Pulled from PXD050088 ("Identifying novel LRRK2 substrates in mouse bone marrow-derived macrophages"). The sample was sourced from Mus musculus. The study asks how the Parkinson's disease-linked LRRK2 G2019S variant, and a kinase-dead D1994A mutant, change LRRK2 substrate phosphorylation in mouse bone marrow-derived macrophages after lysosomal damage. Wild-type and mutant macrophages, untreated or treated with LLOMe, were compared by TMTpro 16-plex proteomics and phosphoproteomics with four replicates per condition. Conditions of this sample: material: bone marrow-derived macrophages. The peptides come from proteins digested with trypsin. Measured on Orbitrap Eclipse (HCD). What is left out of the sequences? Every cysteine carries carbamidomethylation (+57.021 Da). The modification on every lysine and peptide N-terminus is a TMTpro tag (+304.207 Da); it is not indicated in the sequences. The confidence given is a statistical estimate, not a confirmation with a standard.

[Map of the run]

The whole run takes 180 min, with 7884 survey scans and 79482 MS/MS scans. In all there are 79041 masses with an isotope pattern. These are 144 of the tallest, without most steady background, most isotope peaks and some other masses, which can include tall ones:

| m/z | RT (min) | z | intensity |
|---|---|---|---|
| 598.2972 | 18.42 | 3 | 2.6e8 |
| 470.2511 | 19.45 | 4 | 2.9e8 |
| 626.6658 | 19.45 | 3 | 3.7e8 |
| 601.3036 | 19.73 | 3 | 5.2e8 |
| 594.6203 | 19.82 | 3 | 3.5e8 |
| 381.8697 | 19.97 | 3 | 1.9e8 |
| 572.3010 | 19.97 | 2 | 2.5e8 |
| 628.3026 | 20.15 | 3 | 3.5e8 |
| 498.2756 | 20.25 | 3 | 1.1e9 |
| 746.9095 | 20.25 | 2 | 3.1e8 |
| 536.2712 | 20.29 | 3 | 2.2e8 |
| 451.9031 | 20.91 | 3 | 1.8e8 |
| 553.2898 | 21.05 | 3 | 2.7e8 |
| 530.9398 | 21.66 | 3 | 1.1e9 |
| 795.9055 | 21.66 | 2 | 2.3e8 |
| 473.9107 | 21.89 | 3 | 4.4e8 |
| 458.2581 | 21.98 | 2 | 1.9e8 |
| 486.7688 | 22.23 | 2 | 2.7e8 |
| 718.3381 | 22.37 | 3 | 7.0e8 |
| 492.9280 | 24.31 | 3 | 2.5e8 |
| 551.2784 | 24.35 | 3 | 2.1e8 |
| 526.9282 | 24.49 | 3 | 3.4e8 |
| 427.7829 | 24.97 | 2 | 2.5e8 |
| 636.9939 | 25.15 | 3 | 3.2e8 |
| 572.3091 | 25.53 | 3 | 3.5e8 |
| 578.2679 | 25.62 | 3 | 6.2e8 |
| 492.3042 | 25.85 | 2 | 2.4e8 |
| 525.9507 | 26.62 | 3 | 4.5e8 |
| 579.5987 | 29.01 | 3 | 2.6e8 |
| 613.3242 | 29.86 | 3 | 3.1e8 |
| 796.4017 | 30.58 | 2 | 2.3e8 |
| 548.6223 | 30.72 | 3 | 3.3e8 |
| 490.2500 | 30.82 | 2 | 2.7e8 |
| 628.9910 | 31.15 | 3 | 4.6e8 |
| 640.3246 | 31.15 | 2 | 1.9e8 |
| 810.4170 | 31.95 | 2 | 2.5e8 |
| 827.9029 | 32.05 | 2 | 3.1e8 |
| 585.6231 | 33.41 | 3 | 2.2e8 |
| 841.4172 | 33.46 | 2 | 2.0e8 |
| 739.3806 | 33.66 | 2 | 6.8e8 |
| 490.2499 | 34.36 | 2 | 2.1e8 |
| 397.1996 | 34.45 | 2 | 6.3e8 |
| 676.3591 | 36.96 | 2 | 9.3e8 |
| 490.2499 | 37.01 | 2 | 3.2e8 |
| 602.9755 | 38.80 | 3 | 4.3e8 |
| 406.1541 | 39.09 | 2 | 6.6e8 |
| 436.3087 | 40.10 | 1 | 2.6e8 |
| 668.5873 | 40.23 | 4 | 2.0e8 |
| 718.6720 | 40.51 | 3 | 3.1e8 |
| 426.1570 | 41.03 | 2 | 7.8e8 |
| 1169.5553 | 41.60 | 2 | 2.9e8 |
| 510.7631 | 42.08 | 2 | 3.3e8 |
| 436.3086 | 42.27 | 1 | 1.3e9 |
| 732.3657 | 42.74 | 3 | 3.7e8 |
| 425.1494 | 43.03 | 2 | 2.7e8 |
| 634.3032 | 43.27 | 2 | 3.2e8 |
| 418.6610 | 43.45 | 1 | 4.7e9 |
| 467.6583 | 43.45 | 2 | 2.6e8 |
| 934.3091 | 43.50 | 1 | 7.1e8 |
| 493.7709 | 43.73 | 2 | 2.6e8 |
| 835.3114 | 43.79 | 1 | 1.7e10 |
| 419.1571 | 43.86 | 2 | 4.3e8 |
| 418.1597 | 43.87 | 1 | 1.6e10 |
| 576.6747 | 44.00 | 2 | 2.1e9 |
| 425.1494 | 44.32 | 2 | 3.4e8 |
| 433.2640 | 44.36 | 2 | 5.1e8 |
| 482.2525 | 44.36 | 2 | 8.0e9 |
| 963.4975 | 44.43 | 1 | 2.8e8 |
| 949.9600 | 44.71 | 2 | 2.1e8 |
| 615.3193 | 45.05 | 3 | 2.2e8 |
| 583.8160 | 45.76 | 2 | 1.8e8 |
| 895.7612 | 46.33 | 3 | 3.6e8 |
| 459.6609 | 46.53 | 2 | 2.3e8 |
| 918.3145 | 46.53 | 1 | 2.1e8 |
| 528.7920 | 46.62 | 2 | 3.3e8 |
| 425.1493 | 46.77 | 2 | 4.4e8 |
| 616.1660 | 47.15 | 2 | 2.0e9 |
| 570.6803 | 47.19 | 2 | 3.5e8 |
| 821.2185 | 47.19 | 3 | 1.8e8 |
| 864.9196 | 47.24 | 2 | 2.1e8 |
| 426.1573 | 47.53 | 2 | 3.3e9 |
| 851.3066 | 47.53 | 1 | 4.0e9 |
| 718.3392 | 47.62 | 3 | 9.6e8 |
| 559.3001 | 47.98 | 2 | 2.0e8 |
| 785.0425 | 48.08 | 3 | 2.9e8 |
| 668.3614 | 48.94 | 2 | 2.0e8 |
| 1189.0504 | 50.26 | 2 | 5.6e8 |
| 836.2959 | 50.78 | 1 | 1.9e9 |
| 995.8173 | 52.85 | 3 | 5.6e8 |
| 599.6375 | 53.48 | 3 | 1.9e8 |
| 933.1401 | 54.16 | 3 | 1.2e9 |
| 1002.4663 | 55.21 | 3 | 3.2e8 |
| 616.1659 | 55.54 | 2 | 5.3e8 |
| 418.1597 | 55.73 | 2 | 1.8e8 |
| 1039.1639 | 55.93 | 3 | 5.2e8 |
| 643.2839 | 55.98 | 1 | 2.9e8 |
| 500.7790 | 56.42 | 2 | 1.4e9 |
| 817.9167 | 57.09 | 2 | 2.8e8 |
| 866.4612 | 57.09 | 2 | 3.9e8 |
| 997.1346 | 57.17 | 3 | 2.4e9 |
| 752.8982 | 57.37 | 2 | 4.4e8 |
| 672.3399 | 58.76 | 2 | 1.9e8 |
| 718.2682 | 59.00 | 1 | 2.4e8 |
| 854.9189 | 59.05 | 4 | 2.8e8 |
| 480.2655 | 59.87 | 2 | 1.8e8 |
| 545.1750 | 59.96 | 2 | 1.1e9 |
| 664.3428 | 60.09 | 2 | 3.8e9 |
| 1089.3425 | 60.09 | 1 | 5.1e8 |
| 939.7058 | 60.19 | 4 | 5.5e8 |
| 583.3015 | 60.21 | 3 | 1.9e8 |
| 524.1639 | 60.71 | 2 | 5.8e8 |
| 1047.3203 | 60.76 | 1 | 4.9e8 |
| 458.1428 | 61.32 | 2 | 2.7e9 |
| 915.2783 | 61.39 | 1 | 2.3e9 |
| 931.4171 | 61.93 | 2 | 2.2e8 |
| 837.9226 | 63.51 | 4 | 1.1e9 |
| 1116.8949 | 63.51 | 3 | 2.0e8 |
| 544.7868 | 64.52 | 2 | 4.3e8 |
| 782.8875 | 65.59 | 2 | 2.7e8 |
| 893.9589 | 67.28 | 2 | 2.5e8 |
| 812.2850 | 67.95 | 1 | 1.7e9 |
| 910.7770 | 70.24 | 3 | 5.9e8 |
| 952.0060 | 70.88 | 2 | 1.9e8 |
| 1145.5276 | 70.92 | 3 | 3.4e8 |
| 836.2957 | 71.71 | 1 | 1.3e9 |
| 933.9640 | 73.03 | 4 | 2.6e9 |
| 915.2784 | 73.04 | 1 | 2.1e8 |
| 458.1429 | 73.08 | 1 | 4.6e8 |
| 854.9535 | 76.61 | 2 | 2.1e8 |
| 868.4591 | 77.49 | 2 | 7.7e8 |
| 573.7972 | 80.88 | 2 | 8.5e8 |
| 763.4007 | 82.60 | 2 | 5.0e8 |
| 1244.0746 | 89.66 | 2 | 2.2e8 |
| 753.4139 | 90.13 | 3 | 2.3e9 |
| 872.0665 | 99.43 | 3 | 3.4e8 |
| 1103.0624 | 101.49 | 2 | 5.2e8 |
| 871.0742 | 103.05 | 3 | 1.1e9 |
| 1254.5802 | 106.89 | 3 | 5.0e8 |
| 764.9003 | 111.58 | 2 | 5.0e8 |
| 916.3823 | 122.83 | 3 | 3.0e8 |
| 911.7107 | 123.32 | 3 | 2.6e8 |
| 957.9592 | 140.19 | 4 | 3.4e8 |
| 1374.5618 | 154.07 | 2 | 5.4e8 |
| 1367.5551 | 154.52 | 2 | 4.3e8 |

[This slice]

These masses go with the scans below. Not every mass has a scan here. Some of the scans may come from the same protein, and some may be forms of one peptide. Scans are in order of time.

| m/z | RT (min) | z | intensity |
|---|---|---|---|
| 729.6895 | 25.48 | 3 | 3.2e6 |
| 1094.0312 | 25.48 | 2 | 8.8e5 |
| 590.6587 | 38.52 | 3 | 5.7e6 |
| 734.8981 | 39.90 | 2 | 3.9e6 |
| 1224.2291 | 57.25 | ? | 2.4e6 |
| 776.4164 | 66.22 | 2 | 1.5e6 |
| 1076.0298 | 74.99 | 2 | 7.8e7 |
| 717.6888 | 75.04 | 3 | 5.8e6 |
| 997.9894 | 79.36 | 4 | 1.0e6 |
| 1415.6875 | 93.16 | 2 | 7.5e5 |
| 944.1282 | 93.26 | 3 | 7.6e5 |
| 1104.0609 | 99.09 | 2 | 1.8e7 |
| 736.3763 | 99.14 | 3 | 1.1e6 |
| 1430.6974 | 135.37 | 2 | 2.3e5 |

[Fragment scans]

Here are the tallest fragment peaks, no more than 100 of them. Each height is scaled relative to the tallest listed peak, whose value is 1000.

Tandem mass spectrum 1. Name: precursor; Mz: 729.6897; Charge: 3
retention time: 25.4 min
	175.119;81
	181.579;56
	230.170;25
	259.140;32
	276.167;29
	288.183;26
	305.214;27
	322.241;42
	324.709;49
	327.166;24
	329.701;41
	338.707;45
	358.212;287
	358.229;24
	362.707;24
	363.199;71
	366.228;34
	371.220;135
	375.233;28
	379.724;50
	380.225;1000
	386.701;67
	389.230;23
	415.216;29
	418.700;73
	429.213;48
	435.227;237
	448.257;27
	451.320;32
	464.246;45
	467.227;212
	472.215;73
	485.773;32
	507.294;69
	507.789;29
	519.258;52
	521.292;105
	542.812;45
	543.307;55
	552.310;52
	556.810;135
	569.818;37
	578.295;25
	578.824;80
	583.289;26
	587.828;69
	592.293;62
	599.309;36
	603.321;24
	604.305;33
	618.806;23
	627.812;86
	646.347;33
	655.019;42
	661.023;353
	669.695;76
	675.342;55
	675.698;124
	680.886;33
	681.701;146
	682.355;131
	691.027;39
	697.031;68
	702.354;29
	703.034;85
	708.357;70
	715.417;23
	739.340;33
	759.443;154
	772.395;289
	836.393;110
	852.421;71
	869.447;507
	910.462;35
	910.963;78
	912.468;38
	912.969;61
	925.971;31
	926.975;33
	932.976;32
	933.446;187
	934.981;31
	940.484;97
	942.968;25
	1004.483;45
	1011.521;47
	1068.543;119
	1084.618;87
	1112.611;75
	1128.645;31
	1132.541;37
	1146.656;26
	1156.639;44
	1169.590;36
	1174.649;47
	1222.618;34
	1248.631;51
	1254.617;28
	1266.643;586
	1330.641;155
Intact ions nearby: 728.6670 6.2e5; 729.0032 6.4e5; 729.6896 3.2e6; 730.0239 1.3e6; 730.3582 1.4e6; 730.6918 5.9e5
Identified fragments:
m/z 175.119: y(1) +R
m/z 276.167: y(2) +T
m/z 363.199: y(3) +S
m/z 464.246: y(4) +T
m/z 739.340: y(7) +AGM(ox)
m/z 836.393: y(8) +P
m/z 418.700: y(8)(2+)
m/z 933.446: y(9) +P
m/z 467.227: y(9)(2+)
m/z 1004.483: y(10) +A
m/z 1132.541: y(12) +GA
m/z 1330.641: y(14) +PT
m/z 288.183: b(2)(2+) +RN
m/z 338.707: b(3)(2+) +T
m/z 429.213: b(4)(2+) +T(ph)
m/z 592.293: b(8)(2+)
m/z 1254.617: b(9) +A
m/z 627.812: b(9)(2+)
m/z 259.140: y(2)-NH3
m/z 604.305: y(6)-CH4SO
m/z 675.342: y(7)-CH4SO
m/z 772.395: y(8)-CH4SO
m/z 386.701: y(8)-CH4SO(2+)
m/z 869.447: y(9)-CH4SO
m/z 435.227: y(9)-CH4SO(2+)
m/z 940.484: y(10)-CH4SO
m/z 1011.521: y(11)-CH4SO
m/z 1068.543: y(12)-CH4SO
m/z 1169.590: y(13)-CH4SO
m/z 1266.643: y(14)-CH4SO
m/z 329.701: b(3)-H2O(2+)
m/z 759.443: b(4)-H3PO4
m/z 380.225: b(4)-H3PO4(2+)
m/z 519.258: b(6)-H2O(2+)
m/z 507.789: b(7)-H3PO4(2+)
m/z 543.307: b(8)-H3PO4(2+)
m/z 583.289: b(8)-H2O(2+)
m/z 1156.639: b(9)-H3PO4
m/z 578.824: b(9)-H3PO4(2+)
m/z 618.806: b(9)-H2O(2+)
m/z 697.031: precursor-H3PO4(3+)
m/z 708.357: precursor-CH4SO(3+)
m/z 327.166: internal-PTGA
m/z 305.214: intact tag
Match: RNTT(ph)PTGAAPPAGM(ox)TSTR (prob. 0.90); or RNT(ph)TPTGAAPPAGM(ox)TSTR (prob. 0.05)

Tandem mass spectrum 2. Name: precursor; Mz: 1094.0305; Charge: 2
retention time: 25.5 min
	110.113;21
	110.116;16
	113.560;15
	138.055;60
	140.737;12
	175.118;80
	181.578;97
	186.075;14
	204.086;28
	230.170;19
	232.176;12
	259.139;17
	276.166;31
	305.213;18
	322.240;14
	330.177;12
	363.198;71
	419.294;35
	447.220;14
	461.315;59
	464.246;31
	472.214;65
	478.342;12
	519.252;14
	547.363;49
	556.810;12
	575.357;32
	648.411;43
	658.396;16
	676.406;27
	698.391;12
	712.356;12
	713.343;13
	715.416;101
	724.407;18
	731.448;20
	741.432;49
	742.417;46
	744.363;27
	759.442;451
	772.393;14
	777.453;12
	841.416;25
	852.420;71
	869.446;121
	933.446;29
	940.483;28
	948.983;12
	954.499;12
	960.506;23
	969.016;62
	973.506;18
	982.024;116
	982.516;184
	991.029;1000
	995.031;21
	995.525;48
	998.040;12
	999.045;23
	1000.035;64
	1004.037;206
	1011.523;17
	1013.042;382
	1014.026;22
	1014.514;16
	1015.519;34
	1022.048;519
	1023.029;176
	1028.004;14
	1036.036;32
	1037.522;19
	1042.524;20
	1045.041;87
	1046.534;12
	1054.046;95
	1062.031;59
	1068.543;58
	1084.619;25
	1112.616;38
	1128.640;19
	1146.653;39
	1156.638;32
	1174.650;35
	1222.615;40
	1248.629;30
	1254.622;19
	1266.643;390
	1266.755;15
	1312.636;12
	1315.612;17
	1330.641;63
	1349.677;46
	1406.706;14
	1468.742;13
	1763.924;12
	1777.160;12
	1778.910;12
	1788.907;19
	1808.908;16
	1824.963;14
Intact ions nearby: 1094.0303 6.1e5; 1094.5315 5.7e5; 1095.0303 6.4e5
The same neutral mass as scan 1, at another charge and at about the same time. Shared peaks include that scan's b(9), y(1), y(2), y(3), y(4), y(9) and y(14).
Identified fragments:
m/z 175.118: y(1) +R
m/z 276.166: y(2) +T
m/z 363.198: y(3) +S
m/z 464.246: y(4) +T
m/z 933.446: y(9)
m/z 1330.641: y(14)
m/z 461.315: b(1) +R
m/z 575.357: b(2) +N
m/z 676.406: b(3) +T
m/z 1254.622: b(9)
m/z 259.139: y(2)-NH3
m/z 447.220: y(4)-NH3
m/z 772.393: y(8)-CH4SO
m/z 869.446: y(9)-CH4SO
m/z 940.483: y(10)-CH4SO
m/z 1011.523: y(11)-CH4SO
m/z 1068.543: y(12)-CH4SO
m/z 1266.643: y(14)-CH4SO
m/z 1312.636: y(14)-H2O
m/z 658.396: b(3)-H2O
m/z 759.442: b(4)-H3PO4
m/z 1156.638: b(9)-H3PO4
m/z 547.363: a(2)
m/z 648.411: a(3)
m/z 1045.041: precursor-H3PO4(2+)
m/z 1062.031: precursor-CH4SO(2+)
m/z 305.213: intact tag
Match: RNTT(ph)PTGAAPPAGM(ox)TSTR (prob. 0.90); or RNTTPT(ph)GAAPPAGM(ox)TSTR (prob. 0.05)

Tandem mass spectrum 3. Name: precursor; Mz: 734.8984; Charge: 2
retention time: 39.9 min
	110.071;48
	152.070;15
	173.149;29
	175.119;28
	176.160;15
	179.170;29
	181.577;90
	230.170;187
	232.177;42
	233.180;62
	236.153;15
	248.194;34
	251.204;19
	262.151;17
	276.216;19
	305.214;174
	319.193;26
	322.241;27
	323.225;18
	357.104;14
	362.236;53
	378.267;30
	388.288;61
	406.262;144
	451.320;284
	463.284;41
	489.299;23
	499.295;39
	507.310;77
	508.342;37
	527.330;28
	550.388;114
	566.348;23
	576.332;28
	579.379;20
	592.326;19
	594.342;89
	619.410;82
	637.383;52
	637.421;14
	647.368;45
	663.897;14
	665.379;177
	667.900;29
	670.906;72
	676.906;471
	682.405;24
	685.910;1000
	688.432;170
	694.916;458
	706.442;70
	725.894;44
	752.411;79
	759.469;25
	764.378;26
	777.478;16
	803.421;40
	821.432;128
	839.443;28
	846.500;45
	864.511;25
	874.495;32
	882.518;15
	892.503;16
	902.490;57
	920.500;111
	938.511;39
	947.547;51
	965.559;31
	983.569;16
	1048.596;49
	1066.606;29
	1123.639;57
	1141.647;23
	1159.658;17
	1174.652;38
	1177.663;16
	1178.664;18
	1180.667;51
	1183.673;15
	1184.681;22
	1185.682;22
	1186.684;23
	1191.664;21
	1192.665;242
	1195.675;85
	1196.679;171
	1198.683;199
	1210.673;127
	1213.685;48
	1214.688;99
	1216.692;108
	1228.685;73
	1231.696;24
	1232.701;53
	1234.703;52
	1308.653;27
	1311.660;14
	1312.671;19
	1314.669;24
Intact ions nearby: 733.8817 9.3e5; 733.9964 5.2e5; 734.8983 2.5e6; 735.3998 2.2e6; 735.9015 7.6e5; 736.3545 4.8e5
Identified fragments:
m/z 451.320: y(1) +K
m/z 550.388: y(2) +V
m/z 406.262: b(1) +T
m/z 507.310: b(2) +T
m/z 594.342: b(3) +S
m/z 665.379: b(4) +A
m/z 752.411: b(5) +S
m/z 619.410: y(3)-H3PO4
m/z 706.442: y(4)-H3PO4
m/z 777.478: y(5)-H3PO4
m/z 864.511: y(6)-H3PO4
m/z 965.559: y(7)-H3PO4
m/z 489.299: b(2)-H2O
m/z 576.332: b(3)-H2O
m/z 647.368: b(4)-H2O
m/z 821.432: b(6)-H3PO4
m/z 920.500: b(7)-H3PO4
m/z 378.267: a(1)
m/z 566.348: a(3)
m/z 637.383: a(4)
m/z 685.910: precursor-H3PO4(2+)
m/z 725.894: precursor-H2O(2+)
m/z 305.214: intact tag
Match: TTSASS(ph)VK (prob. 0.95)

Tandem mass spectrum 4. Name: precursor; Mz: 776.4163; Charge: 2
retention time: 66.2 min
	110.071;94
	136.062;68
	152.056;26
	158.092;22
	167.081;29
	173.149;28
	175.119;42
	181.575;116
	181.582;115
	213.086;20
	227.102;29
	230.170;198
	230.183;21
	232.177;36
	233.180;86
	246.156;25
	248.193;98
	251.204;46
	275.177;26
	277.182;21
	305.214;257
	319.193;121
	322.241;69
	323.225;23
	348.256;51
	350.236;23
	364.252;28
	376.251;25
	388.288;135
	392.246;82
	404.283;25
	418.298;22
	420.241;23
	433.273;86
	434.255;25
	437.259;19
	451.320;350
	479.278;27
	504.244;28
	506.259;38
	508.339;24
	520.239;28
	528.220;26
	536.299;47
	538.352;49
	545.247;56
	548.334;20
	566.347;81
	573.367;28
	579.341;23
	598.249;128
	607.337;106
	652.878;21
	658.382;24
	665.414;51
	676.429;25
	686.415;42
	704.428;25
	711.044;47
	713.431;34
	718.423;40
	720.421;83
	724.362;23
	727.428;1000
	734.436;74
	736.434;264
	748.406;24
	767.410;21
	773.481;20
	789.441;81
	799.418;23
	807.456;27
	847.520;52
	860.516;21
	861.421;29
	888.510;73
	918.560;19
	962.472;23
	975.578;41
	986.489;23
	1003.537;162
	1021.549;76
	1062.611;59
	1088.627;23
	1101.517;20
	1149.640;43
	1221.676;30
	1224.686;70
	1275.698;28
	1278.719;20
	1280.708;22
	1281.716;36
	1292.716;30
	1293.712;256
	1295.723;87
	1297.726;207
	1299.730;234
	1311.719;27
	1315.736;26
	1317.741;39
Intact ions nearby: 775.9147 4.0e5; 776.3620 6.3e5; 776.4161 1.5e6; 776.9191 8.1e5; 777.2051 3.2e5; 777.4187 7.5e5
Identified fragments:
m/z 451.320: y(1) +K
m/z 566.347: y(2) +D
m/z 665.414: y(3) +V
m/z 392.246: b(1) +S
m/z 479.278: b(2) +S
m/z 536.299: b(3) +G
m/z 607.337: b(4) +A
m/z 720.421: b(5) +L
m/z 986.489: b(7) +S(ph)V
m/z 1101.517: b(8) +D
m/z 548.334: y(2)-H2O
m/z 734.436: y(4)-H3PO4
m/z 847.520: y(5)-H3PO4
m/z 918.560: y(6)-H3PO4
m/z 975.578: y(7)-H3PO4
m/z 1062.611: y(8)-H3PO4
m/z 789.441: b(6)-H3PO4
m/z 888.510: b(7)-H3PO4
m/z 1003.537: b(8)-H3PO4
m/z 364.252: a(1)
m/z 579.341: a(4)
m/z 727.428: precursor-H3PO4(2+)
m/z 767.410: precursor-H2O(2+)
m/z 305.214: intact tag
Match: SSGALS(ph)VDK (prob. 0.99)

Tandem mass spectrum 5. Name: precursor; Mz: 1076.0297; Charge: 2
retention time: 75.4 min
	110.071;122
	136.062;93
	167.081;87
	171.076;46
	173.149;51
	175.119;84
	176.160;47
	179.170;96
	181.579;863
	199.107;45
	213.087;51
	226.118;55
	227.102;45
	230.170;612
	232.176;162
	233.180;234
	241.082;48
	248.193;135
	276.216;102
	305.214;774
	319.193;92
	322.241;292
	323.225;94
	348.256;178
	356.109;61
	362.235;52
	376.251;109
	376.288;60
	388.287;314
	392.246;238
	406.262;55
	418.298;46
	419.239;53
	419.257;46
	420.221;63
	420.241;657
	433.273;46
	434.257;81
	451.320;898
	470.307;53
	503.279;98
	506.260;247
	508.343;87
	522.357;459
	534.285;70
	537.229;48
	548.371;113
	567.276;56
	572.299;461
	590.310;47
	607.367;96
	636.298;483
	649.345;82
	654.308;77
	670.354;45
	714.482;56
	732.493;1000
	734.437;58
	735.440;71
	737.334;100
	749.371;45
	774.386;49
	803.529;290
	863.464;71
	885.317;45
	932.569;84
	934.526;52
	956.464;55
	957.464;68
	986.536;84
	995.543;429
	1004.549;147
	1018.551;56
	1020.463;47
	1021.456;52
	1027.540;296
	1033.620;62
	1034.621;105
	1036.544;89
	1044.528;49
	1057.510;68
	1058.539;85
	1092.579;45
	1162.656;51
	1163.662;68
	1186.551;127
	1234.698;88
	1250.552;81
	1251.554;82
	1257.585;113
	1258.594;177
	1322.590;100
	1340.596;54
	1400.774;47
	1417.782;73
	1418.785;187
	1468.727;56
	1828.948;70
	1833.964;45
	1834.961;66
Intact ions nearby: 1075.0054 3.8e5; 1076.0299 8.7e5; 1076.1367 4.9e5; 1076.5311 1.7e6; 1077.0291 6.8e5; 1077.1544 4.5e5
Identified fragments:
m/z 451.320: y(1) +K
m/z 522.357: y(2) +A
m/z 732.493: y(4) +PL
m/z 803.529: y(5) +A
m/z 932.569: y(6) +E
m/z 1033.620: y(7) +T
m/z 1162.656: y(8) +E
m/z 1417.782: y(11) +PSA
m/z 420.241: b(1) +D
m/z 567.276: b(2) +M(ox)
m/z 714.482: y(4)-H2O
m/z 503.279: b(2)-CH4SO
m/z 636.298: b(3)-H3PO4
m/z 1020.463: b(7)-H3PO4
m/z 1250.552: b(9)-H3PO4
m/z 392.246: a(1)
m/z 305.214: intact tag
m/z 1163.662: y(8) isotope
m/z 1251.554: b(9)-H3PO4 isotope
Match: DM(ox)S(ph)PSAETEAPLAK (prob. 0.85); or DM(ox)SPS(ph)AETEAPLAK (prob. 0.15)

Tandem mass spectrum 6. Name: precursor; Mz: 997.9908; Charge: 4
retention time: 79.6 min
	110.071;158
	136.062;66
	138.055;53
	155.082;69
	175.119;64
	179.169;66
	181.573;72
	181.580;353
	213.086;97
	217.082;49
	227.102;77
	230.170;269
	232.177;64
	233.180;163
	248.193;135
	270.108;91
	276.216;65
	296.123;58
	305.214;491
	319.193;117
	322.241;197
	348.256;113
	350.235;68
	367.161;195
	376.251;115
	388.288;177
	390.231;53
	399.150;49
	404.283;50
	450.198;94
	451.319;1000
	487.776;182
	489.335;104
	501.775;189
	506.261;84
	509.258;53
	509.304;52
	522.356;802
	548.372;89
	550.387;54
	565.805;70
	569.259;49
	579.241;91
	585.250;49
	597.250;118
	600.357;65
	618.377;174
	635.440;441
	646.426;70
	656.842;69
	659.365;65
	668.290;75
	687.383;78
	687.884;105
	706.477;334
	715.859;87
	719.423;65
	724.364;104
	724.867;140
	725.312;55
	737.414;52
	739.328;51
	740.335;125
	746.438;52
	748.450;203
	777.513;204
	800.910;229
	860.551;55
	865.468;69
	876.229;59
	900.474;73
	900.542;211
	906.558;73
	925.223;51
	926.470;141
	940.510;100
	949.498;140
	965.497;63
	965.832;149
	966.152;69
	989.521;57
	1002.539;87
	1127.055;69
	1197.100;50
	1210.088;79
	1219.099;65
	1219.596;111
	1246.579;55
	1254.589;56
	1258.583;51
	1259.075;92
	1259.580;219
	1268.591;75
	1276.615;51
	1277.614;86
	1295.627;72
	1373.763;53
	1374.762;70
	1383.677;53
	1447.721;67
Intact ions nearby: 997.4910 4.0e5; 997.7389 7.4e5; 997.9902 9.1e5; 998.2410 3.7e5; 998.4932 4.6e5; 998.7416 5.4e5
Identified fragments:
m/z 451.319: y(1) +K
m/z 522.356: y(2) +A
m/z 635.440: y(3) +L
m/z 706.477: y(4) +A
m/z 777.513: y(5) +A
m/z 906.558: y(6) +E
m/z 1373.763: y(11)
m/z 687.383: y(11)(2+)
m/z 376.251: b(1) +A
m/z 489.335: b(2) +L
m/z 618.377: b(3) +E
m/z 719.423: b(4) +T
m/z 1002.539: b(7)-CH4SO
m/z 1447.721: b(11)-CH4SO
m/z 348.256: a(1)
m/z 270.108: internal-GPD
m/z 367.161: internal-PGPD
m/z 585.250: internal-PDTEAA
m/z 597.250: internal-PGPDTE
m/z 110.071: Imm-H
m/z 305.214: intact tag
m/z 687.884: y(11)(2+) isotope
m/z 1374.762: y(11) isotope
Match: ALETM(ox)AEQTTDVVHS(ph)PSTDTTPGPDTEAALAK (prob. 0.45); or ALETM(ox)AEQTTDVVHSPSTDTT(ph)PGPDTEAALAK (prob. 0.15); or ALETM(ox)AEQTTDVVHSPS(ph)TDTTPGPDTEAALAK (prob. 0.10)

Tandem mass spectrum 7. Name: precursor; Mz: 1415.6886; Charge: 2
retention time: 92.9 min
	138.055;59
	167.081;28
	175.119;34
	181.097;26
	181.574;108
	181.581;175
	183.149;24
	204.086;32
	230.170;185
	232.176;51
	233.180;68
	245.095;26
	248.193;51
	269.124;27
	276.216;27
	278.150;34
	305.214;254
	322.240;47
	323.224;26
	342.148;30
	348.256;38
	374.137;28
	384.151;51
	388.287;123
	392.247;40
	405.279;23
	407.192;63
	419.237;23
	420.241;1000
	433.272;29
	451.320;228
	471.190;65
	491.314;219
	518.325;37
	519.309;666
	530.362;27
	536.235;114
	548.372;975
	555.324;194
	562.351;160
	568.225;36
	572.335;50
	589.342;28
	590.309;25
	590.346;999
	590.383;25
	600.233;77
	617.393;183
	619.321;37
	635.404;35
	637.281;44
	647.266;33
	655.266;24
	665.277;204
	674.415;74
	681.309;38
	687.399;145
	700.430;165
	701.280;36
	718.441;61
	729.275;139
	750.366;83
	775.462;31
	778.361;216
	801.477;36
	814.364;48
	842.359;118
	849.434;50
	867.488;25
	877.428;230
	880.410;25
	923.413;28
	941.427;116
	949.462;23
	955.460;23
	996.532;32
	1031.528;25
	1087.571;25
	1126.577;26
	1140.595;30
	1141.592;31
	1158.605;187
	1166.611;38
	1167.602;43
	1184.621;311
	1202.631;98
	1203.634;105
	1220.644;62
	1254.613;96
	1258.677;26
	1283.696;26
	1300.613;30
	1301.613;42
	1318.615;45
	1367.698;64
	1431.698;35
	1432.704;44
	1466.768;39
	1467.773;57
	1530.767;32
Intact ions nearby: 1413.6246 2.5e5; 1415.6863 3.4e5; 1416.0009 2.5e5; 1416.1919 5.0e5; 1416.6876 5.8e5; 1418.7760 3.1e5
Identified fragments:
m/z 451.320: y(1) +K
m/z 548.372: y(2) +P
m/z 1300.613: y(9)
m/z 420.241: b(1) +D
m/z 519.309: b(2) +V
m/z 590.346: b(3) +A
m/z 687.399: b(4) +P
m/z 1318.615: b(9)
m/z 1431.698: b(10) +I
m/z 1530.767: b(11) +V
m/z 530.362: y(2)-H2O
m/z 617.393: y(3)-H3PO4
m/z 718.441: y(4)-H3PO4
m/z 1202.631: y(9)-H3PO4
m/z 572.335: b(3)-H2O
m/z 867.488: b(6)-CH4SO
m/z 996.532: b(7)-CH4SO
m/z 1254.613: b(9)-CH4SO
m/z 1367.698: b(10)-CH4SO
m/z 1466.768: b(11)-CH4SO
m/z 392.247: a(1)
m/z 491.314: a(2)
m/z 562.351: a(3)
m/z 245.095: internal-PM(ox)
m/z 269.124: internal-PGN
m/z 342.148: internal-PPM(ox)
m/z 374.137: internal-PM(ox)E
m/z 384.151: internal-PGND
m/z 471.190: internal-PPM(ox)E
m/z 600.233: internal-PPM(ox)EE
m/z 729.275: internal-PPM(ox)EEE
m/z 305.214: intact tag
m/z 1203.634: y(9)-H3PO4 isotope
m/z 1301.613: y(9) isotope
m/z 1432.704: b(10) isotope
m/z 1467.773: b(11)-CH4SO isotope
Match: DVAPPM(ox)EEEIVPGNDTTS(ph)PK (prob. 0.85); or DVAPPM(ox)EEEIVPGNDTT(ph)SPK (prob. 0.10)

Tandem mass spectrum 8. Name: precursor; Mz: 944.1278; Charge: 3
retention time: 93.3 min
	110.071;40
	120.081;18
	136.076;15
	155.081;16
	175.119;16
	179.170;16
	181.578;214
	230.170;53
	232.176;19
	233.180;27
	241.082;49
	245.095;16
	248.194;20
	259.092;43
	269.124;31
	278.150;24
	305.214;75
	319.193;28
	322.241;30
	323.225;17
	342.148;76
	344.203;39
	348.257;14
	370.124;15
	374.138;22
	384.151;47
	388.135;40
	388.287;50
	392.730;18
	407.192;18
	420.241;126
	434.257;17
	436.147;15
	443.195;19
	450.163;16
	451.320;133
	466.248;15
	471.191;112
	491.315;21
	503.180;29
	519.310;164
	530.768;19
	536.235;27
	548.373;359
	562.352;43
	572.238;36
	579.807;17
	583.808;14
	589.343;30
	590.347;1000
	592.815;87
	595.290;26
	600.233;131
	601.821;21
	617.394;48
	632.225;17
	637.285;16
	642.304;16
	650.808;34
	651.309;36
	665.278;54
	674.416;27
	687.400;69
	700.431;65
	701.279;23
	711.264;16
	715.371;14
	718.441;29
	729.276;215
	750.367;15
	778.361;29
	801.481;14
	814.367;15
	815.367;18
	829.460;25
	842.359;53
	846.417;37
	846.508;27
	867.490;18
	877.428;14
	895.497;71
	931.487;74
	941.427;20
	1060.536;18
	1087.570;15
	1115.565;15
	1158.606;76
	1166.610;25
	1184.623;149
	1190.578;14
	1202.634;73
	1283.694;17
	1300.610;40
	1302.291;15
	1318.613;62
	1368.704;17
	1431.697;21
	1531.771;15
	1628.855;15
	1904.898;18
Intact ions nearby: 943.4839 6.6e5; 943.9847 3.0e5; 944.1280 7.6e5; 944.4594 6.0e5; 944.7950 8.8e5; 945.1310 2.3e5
The same neutral mass as scan 7, at another charge and at about the same time. Shared peaks include that scan's b(2), b(3), b(4), b(9), b(10), y(1), y(2) and y(9).
Identified fragments:
m/z 451.320: y(1) +K
m/z 548.373: y(2) +P
m/z 715.371: y(3) +S(ph)
m/z 1300.610: y(9)
m/z 650.808: y(9)(2+)
m/z 420.241: b(1) +D
m/z 519.310: b(2) +V
m/z 590.347: b(3) +A
m/z 687.400: b(4) +P
m/z 931.487: b(6) +PM(ox)
m/z 1060.536: b(7) +E
m/z 1318.613: b(9) +EE
m/z 1431.697: b(10) +I
m/z 617.394: y(3)-H3PO4
m/z 718.441: y(4)-H3PO4
m/z 1202.634: y(9)-H3PO4
m/z 601.821: y(9)-H3PO4(2+)
m/z 867.490: b(6)-CH4SO
m/z 491.315: a(2)
m/z 562.352: a(3)
m/z 155.081: internal-PG
m/z 241.082: internal-EE-H2O
m/z 245.095: internal-PM(ox)
m/z 259.092: internal-EE
m/z 269.124: internal-PGN
m/z 342.148: internal-PPM(ox)
m/z 370.124: internal-EEE-H2O
m/z 374.138: internal-PM(ox)E
m/z 384.151: internal-PGND
m/z 388.135: internal-EEE
m/z 471.191: internal-PPM(ox)E
m/z 503.180: internal-PM(ox)EE
m/z 600.233: internal-PPM(ox)EE
m/z 632.225: internal-PM(ox)EEE
m/z 729.276: internal-PPM(ox)EEE
m/z 305.214: intact tag
m/z 651.309: y(9)(2+) isotope
Match: DVAPPM(ox)EEEIVPGNDTTS(ph)PK (prob. 0.99)

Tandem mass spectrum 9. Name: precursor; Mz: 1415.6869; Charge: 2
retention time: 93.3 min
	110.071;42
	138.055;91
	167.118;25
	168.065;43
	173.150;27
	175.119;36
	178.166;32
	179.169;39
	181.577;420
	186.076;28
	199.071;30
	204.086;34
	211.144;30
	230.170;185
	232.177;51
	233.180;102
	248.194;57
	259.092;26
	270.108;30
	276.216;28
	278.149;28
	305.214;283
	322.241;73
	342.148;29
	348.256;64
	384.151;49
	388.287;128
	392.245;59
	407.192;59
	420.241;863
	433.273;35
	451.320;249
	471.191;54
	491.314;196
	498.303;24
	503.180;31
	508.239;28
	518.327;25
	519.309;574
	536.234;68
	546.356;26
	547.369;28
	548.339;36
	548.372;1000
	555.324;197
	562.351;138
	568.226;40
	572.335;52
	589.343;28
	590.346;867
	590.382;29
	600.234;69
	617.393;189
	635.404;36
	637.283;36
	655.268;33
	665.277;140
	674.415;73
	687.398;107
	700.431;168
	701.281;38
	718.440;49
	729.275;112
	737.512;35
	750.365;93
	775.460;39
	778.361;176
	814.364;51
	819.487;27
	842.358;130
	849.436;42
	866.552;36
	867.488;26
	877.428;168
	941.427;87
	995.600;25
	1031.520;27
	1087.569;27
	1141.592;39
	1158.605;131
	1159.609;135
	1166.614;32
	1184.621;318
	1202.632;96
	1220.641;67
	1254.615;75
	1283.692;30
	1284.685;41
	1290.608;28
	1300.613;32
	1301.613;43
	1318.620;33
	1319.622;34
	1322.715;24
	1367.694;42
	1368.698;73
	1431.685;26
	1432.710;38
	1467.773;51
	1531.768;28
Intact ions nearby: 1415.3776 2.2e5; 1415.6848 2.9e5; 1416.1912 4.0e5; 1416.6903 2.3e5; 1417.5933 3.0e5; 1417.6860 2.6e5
Same neutral mass as scan 8, at another charge and at about the same time. The peaks in common include that scan's b(1), b(2), b(3), b(4), b(9), y(1), y(2) and y(9).
Identified fragments:
m/z 451.320: y(1) +K
m/z 548.372: y(2) +P
m/z 1300.613: y(9)
m/z 420.241: b(1) +D
m/z 519.309: b(2) +V
m/z 590.346: b(3) +A
m/z 687.398: b(4) +P
m/z 1318.620: b(9)
m/z 617.393: y(3)-H3PO4
m/z 718.440: y(4)-H3PO4
m/z 819.487: y(5)-H3PO4
m/z 1202.632: y(9)-H3PO4
m/z 572.335: b(3)-H2O
m/z 867.488: b(6)-CH4SO
m/z 1254.615: b(9)-CH4SO
m/z 1367.694: b(10)-CH4SO
m/z 392.245: a(1)
m/z 491.314: a(2)
m/z 562.351: a(3)
m/z 259.092: internal-EE
m/z 342.148: internal-PPM(ox)
m/z 384.151: internal-PGND
m/z 471.191: internal-PPM(ox)E
m/z 503.180: internal-PM(ox)EE
m/z 600.234: internal-PPM(ox)EE
m/z 729.275: internal-PPM(ox)EEE
m/z 305.214: intact tag
m/z 1301.613: y(9) isotope
m/z 1319.622: b(9) isotope
Match: DVAPPM(ox)EEEIVPGNDTTS(ph)PK (prob. 0.80); or DVAPPM(ox)EEEIVPGNDTT(ph)SPK (prob. 0.15)

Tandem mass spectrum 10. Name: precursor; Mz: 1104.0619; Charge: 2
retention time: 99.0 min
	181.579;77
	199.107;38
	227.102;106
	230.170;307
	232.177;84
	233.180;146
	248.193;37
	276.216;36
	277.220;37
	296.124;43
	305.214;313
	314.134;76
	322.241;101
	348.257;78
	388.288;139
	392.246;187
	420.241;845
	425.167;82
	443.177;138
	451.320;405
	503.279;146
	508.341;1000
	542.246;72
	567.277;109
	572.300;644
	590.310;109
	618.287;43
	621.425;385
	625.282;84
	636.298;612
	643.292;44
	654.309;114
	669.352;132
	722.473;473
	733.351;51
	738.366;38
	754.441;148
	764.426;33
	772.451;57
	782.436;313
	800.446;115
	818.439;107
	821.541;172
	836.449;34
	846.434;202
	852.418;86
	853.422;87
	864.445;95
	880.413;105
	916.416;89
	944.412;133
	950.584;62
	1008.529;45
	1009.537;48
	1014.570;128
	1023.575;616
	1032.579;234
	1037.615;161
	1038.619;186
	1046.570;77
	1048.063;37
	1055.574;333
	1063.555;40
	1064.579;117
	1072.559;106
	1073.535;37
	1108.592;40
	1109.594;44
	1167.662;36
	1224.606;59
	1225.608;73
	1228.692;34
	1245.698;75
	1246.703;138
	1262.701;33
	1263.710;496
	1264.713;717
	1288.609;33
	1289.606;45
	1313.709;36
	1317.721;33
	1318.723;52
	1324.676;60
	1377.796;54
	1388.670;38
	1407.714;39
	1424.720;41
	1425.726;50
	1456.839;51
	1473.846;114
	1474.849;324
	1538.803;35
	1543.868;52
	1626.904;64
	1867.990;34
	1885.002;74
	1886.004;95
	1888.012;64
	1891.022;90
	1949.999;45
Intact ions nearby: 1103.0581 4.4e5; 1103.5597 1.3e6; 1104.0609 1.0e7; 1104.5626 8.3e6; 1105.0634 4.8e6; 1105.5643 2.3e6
Identified fragments:
m/z 451.320: y(1) +K
m/z 508.341: y(2) +G
m/z 621.425: y(3) +L
m/z 722.473: y(4) +T
m/z 821.541: y(5) +V
m/z 950.584: y(6) +E
m/z 1037.615: y(7) +S
m/z 1263.710: y(9) +PE
m/z 1473.846: y(11) +PL
m/z 420.241: b(1) +D
m/z 567.277: b(2) +M(ox)
m/z 944.412: b(5) +S(ph)PL
m/z 1245.698: y(9)-H2O
m/z 503.279: b(2)-CH4SO
m/z 636.298: b(3)-H3PO4
m/z 733.351: b(4)-H3PO4
m/z 846.434: b(5)-H3PO4
m/z 880.413: b(5)-CH4SO
m/z 1288.609: b(9)-H3PO4
m/z 392.246: a(1)
m/z 916.416: a(5)
m/z 296.124: internal-PES-H2O
m/z 314.134: internal-PES
m/z 443.177: internal-PESE
m/z 542.246: internal-PESEV
m/z 643.292: internal-PESEVT
m/z 305.214: intact tag
m/z 1038.619: y(7) isotope
m/z 1264.713: y(9) isotope
m/z 1289.606: b(9)-H3PO4 isotope
Match: DM(ox)S(ph)PLPESEVTLGK (prob. 0.99)

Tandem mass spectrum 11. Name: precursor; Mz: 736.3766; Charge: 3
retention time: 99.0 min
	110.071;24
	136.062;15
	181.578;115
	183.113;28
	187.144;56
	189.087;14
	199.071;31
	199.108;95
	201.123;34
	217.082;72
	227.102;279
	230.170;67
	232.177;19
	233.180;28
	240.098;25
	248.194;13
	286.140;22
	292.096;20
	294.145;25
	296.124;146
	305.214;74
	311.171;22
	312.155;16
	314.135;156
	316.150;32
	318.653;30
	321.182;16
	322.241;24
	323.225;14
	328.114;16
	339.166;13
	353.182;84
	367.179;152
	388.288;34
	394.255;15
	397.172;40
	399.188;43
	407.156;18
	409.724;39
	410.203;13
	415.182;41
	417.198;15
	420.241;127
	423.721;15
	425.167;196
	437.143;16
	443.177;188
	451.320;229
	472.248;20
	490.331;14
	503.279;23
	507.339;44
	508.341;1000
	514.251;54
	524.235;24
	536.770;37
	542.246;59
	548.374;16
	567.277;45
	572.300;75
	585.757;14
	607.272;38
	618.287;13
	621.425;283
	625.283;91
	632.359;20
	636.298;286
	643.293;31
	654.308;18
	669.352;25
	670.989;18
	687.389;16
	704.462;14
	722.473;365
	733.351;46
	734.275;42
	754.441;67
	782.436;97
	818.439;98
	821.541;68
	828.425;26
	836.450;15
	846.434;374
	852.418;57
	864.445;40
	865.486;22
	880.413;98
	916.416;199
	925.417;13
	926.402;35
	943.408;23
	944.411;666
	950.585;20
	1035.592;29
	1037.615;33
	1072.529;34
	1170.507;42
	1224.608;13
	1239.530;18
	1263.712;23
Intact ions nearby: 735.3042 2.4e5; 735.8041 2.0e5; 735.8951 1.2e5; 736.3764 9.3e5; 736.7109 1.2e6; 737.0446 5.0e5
Same neutral mass as scan 10, in a different charge state and at about the same time. The peaks in common include that scan's y(1), y(2), y(3), y(4), y(5), y(6), y(7) and y(9).
Identified fragments:
m/z 451.320: y(1) +K
m/z 508.341: y(2) +G
m/z 621.425: y(3) +L
m/z 722.473: y(4) +T
m/z 821.541: y(5) +V
m/z 950.585: y(6) +E
m/z 1037.615: y(7) +S
m/z 1263.712: y(9) +PE
m/z 632.359: y(9)(2+)
m/z 420.241: b(1) +D
m/z 567.277: b(2) +M(ox)
m/z 734.275: b(3) +S(ph)
m/z 944.411: b(5) +PL
m/z 1170.507: b(7) +PE
m/z 490.331: y(2)-H2O
m/z 704.462: y(4)-H2O
m/z 503.279: b(2)-CH4SO
m/z 636.298: b(3)-H3PO4
m/z 733.351: b(4)-H3PO4
m/z 846.434: b(5)-H3PO4
m/z 880.413: b(5)-CH4SO
m/z 926.402: b(5)-H2O
m/z 1072.529: b(7)-H3PO4
m/z 1239.530: b(8)-H2O
m/z 916.416: a(5)
m/z 183.113: internal-VT-H2O
m/z 189.087: internal-ES-CO
m/z 199.071: internal-ES-H2O
m/z 199.108: internal-PE-CO
m/z 201.123: internal-VT
m/z 217.082: internal-ES
m/z 227.102: internal-PE
m/z 296.124: internal-PES-H2O
m/z 314.135: internal-PES
m/z 316.150: internal-SEV
m/z 417.198: internal-SEVT
m/z 443.177: internal-PESE
m/z 542.246: internal-PESEV
m/z 643.293: internal-PESEVT
m/z 305.214: intact tag
Match: DM(ox)S(ph)PLPESEVTLGK (prob. 0.99)

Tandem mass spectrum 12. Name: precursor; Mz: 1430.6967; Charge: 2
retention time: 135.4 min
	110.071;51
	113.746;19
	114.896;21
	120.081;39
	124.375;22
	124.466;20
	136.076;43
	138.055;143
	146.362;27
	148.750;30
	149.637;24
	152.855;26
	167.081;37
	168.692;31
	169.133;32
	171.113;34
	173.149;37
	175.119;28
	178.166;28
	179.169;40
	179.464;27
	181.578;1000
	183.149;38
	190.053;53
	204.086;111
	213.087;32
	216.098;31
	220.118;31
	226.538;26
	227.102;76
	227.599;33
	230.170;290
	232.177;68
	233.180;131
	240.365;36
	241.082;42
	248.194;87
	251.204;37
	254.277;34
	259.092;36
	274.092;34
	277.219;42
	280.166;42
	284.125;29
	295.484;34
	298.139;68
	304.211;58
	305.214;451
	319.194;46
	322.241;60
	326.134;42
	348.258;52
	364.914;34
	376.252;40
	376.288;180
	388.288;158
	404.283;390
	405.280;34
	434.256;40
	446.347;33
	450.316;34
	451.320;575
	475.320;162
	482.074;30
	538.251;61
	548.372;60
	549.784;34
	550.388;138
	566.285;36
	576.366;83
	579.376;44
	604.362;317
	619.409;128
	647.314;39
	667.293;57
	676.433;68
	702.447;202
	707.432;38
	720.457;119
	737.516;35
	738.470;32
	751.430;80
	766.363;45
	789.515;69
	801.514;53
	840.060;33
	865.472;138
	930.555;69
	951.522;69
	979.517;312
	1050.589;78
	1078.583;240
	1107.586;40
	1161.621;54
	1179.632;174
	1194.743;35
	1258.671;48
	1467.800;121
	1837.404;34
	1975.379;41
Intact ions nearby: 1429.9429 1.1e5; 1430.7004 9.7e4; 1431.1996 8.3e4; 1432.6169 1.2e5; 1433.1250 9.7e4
Identified fragments:
m/z 451.320: y(1) +K
m/z 550.388: y(2) +V
m/z 404.283: b(1) +V
m/z 475.320: b(2) +A
m/z 604.362: b(3) +E
m/z 751.430: b(4) +F
m/z 865.472: b(5) +N
m/z 979.517: b(6) +N
m/z 1078.583: b(7) +V
m/z 1179.632: b(8) +T
m/z 619.409: y(3)-H3PO4
m/z 720.457: y(4)-H3PO4
m/z 1161.621: b(8)-H2O
m/z 1258.671: b(9)-H2O
m/z 376.288: a(1)
m/z 576.366: a(3)
m/z 951.522: a(6)
m/z 1050.589: a(7)
m/z 120.081: Imm-F
m/z 305.214: intact tag
Match: VAEFNNVTPLS(ph)EEEVTS(ph)VK (prob. 0.90); or VAEFNNVT(ph)PLSEEEVTS(ph)VK (prob. 0.05)

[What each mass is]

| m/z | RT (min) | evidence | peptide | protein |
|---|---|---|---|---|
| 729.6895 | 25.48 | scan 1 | RNTT(ph)PTGAAPPAGM(ox)TSTR (site uncertain) | Map4 |
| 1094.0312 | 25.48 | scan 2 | RNTT(ph)PTGAAPPAGM(ox)TSTR (site uncertain) | Map4 |
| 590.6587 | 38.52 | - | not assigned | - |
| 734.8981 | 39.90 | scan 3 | TTSASS(ph)VK | Map4 |
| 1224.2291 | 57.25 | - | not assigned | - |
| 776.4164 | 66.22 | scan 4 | SSGALS(ph)VDK | Map4 |
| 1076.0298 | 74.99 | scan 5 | DM(ox)S(ph)PSAETEAPLAK (site uncertain) | Map4 |
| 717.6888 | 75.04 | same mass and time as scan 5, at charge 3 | DM(ox)S(ph)PSAETEAPLAK (site uncertain) | Map4 |
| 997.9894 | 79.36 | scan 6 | ALETM(ox)AEQTTDVVHS(ph)PSTDTTPGPDTEAALAK (only a guess) | Map4, if the peptide is right |
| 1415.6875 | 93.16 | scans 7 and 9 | DVAPPM(ox)EEEIVPGNDTTS(ph)PK (site uncertain) | Map4 |
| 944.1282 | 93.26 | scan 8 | DVAPPM(ox)EEEIVPGNDTTS(ph)PK | Map4 |
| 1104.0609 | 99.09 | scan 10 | DM(ox)S(ph)PLPESEVTLGK | Map4 |
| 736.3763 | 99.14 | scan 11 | DM(ox)S(ph)PLPESEVTLGK | Map4 |
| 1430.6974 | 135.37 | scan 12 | VAEFNNVTPLS(ph)EEEVTS(ph)VK (site uncertain) | Map4 |

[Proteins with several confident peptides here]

- Scans 1, 2, 3, 4, 5, 7, 8, 9, 10, 11 and 12: 7 peptides of Microtubule-associated protein 4 (Map4, P27546). These scans cover residues 328-347, 473-486, 496-528, 836-861 and 871-879 of its 1125 residues. Scan 6 may belong here too.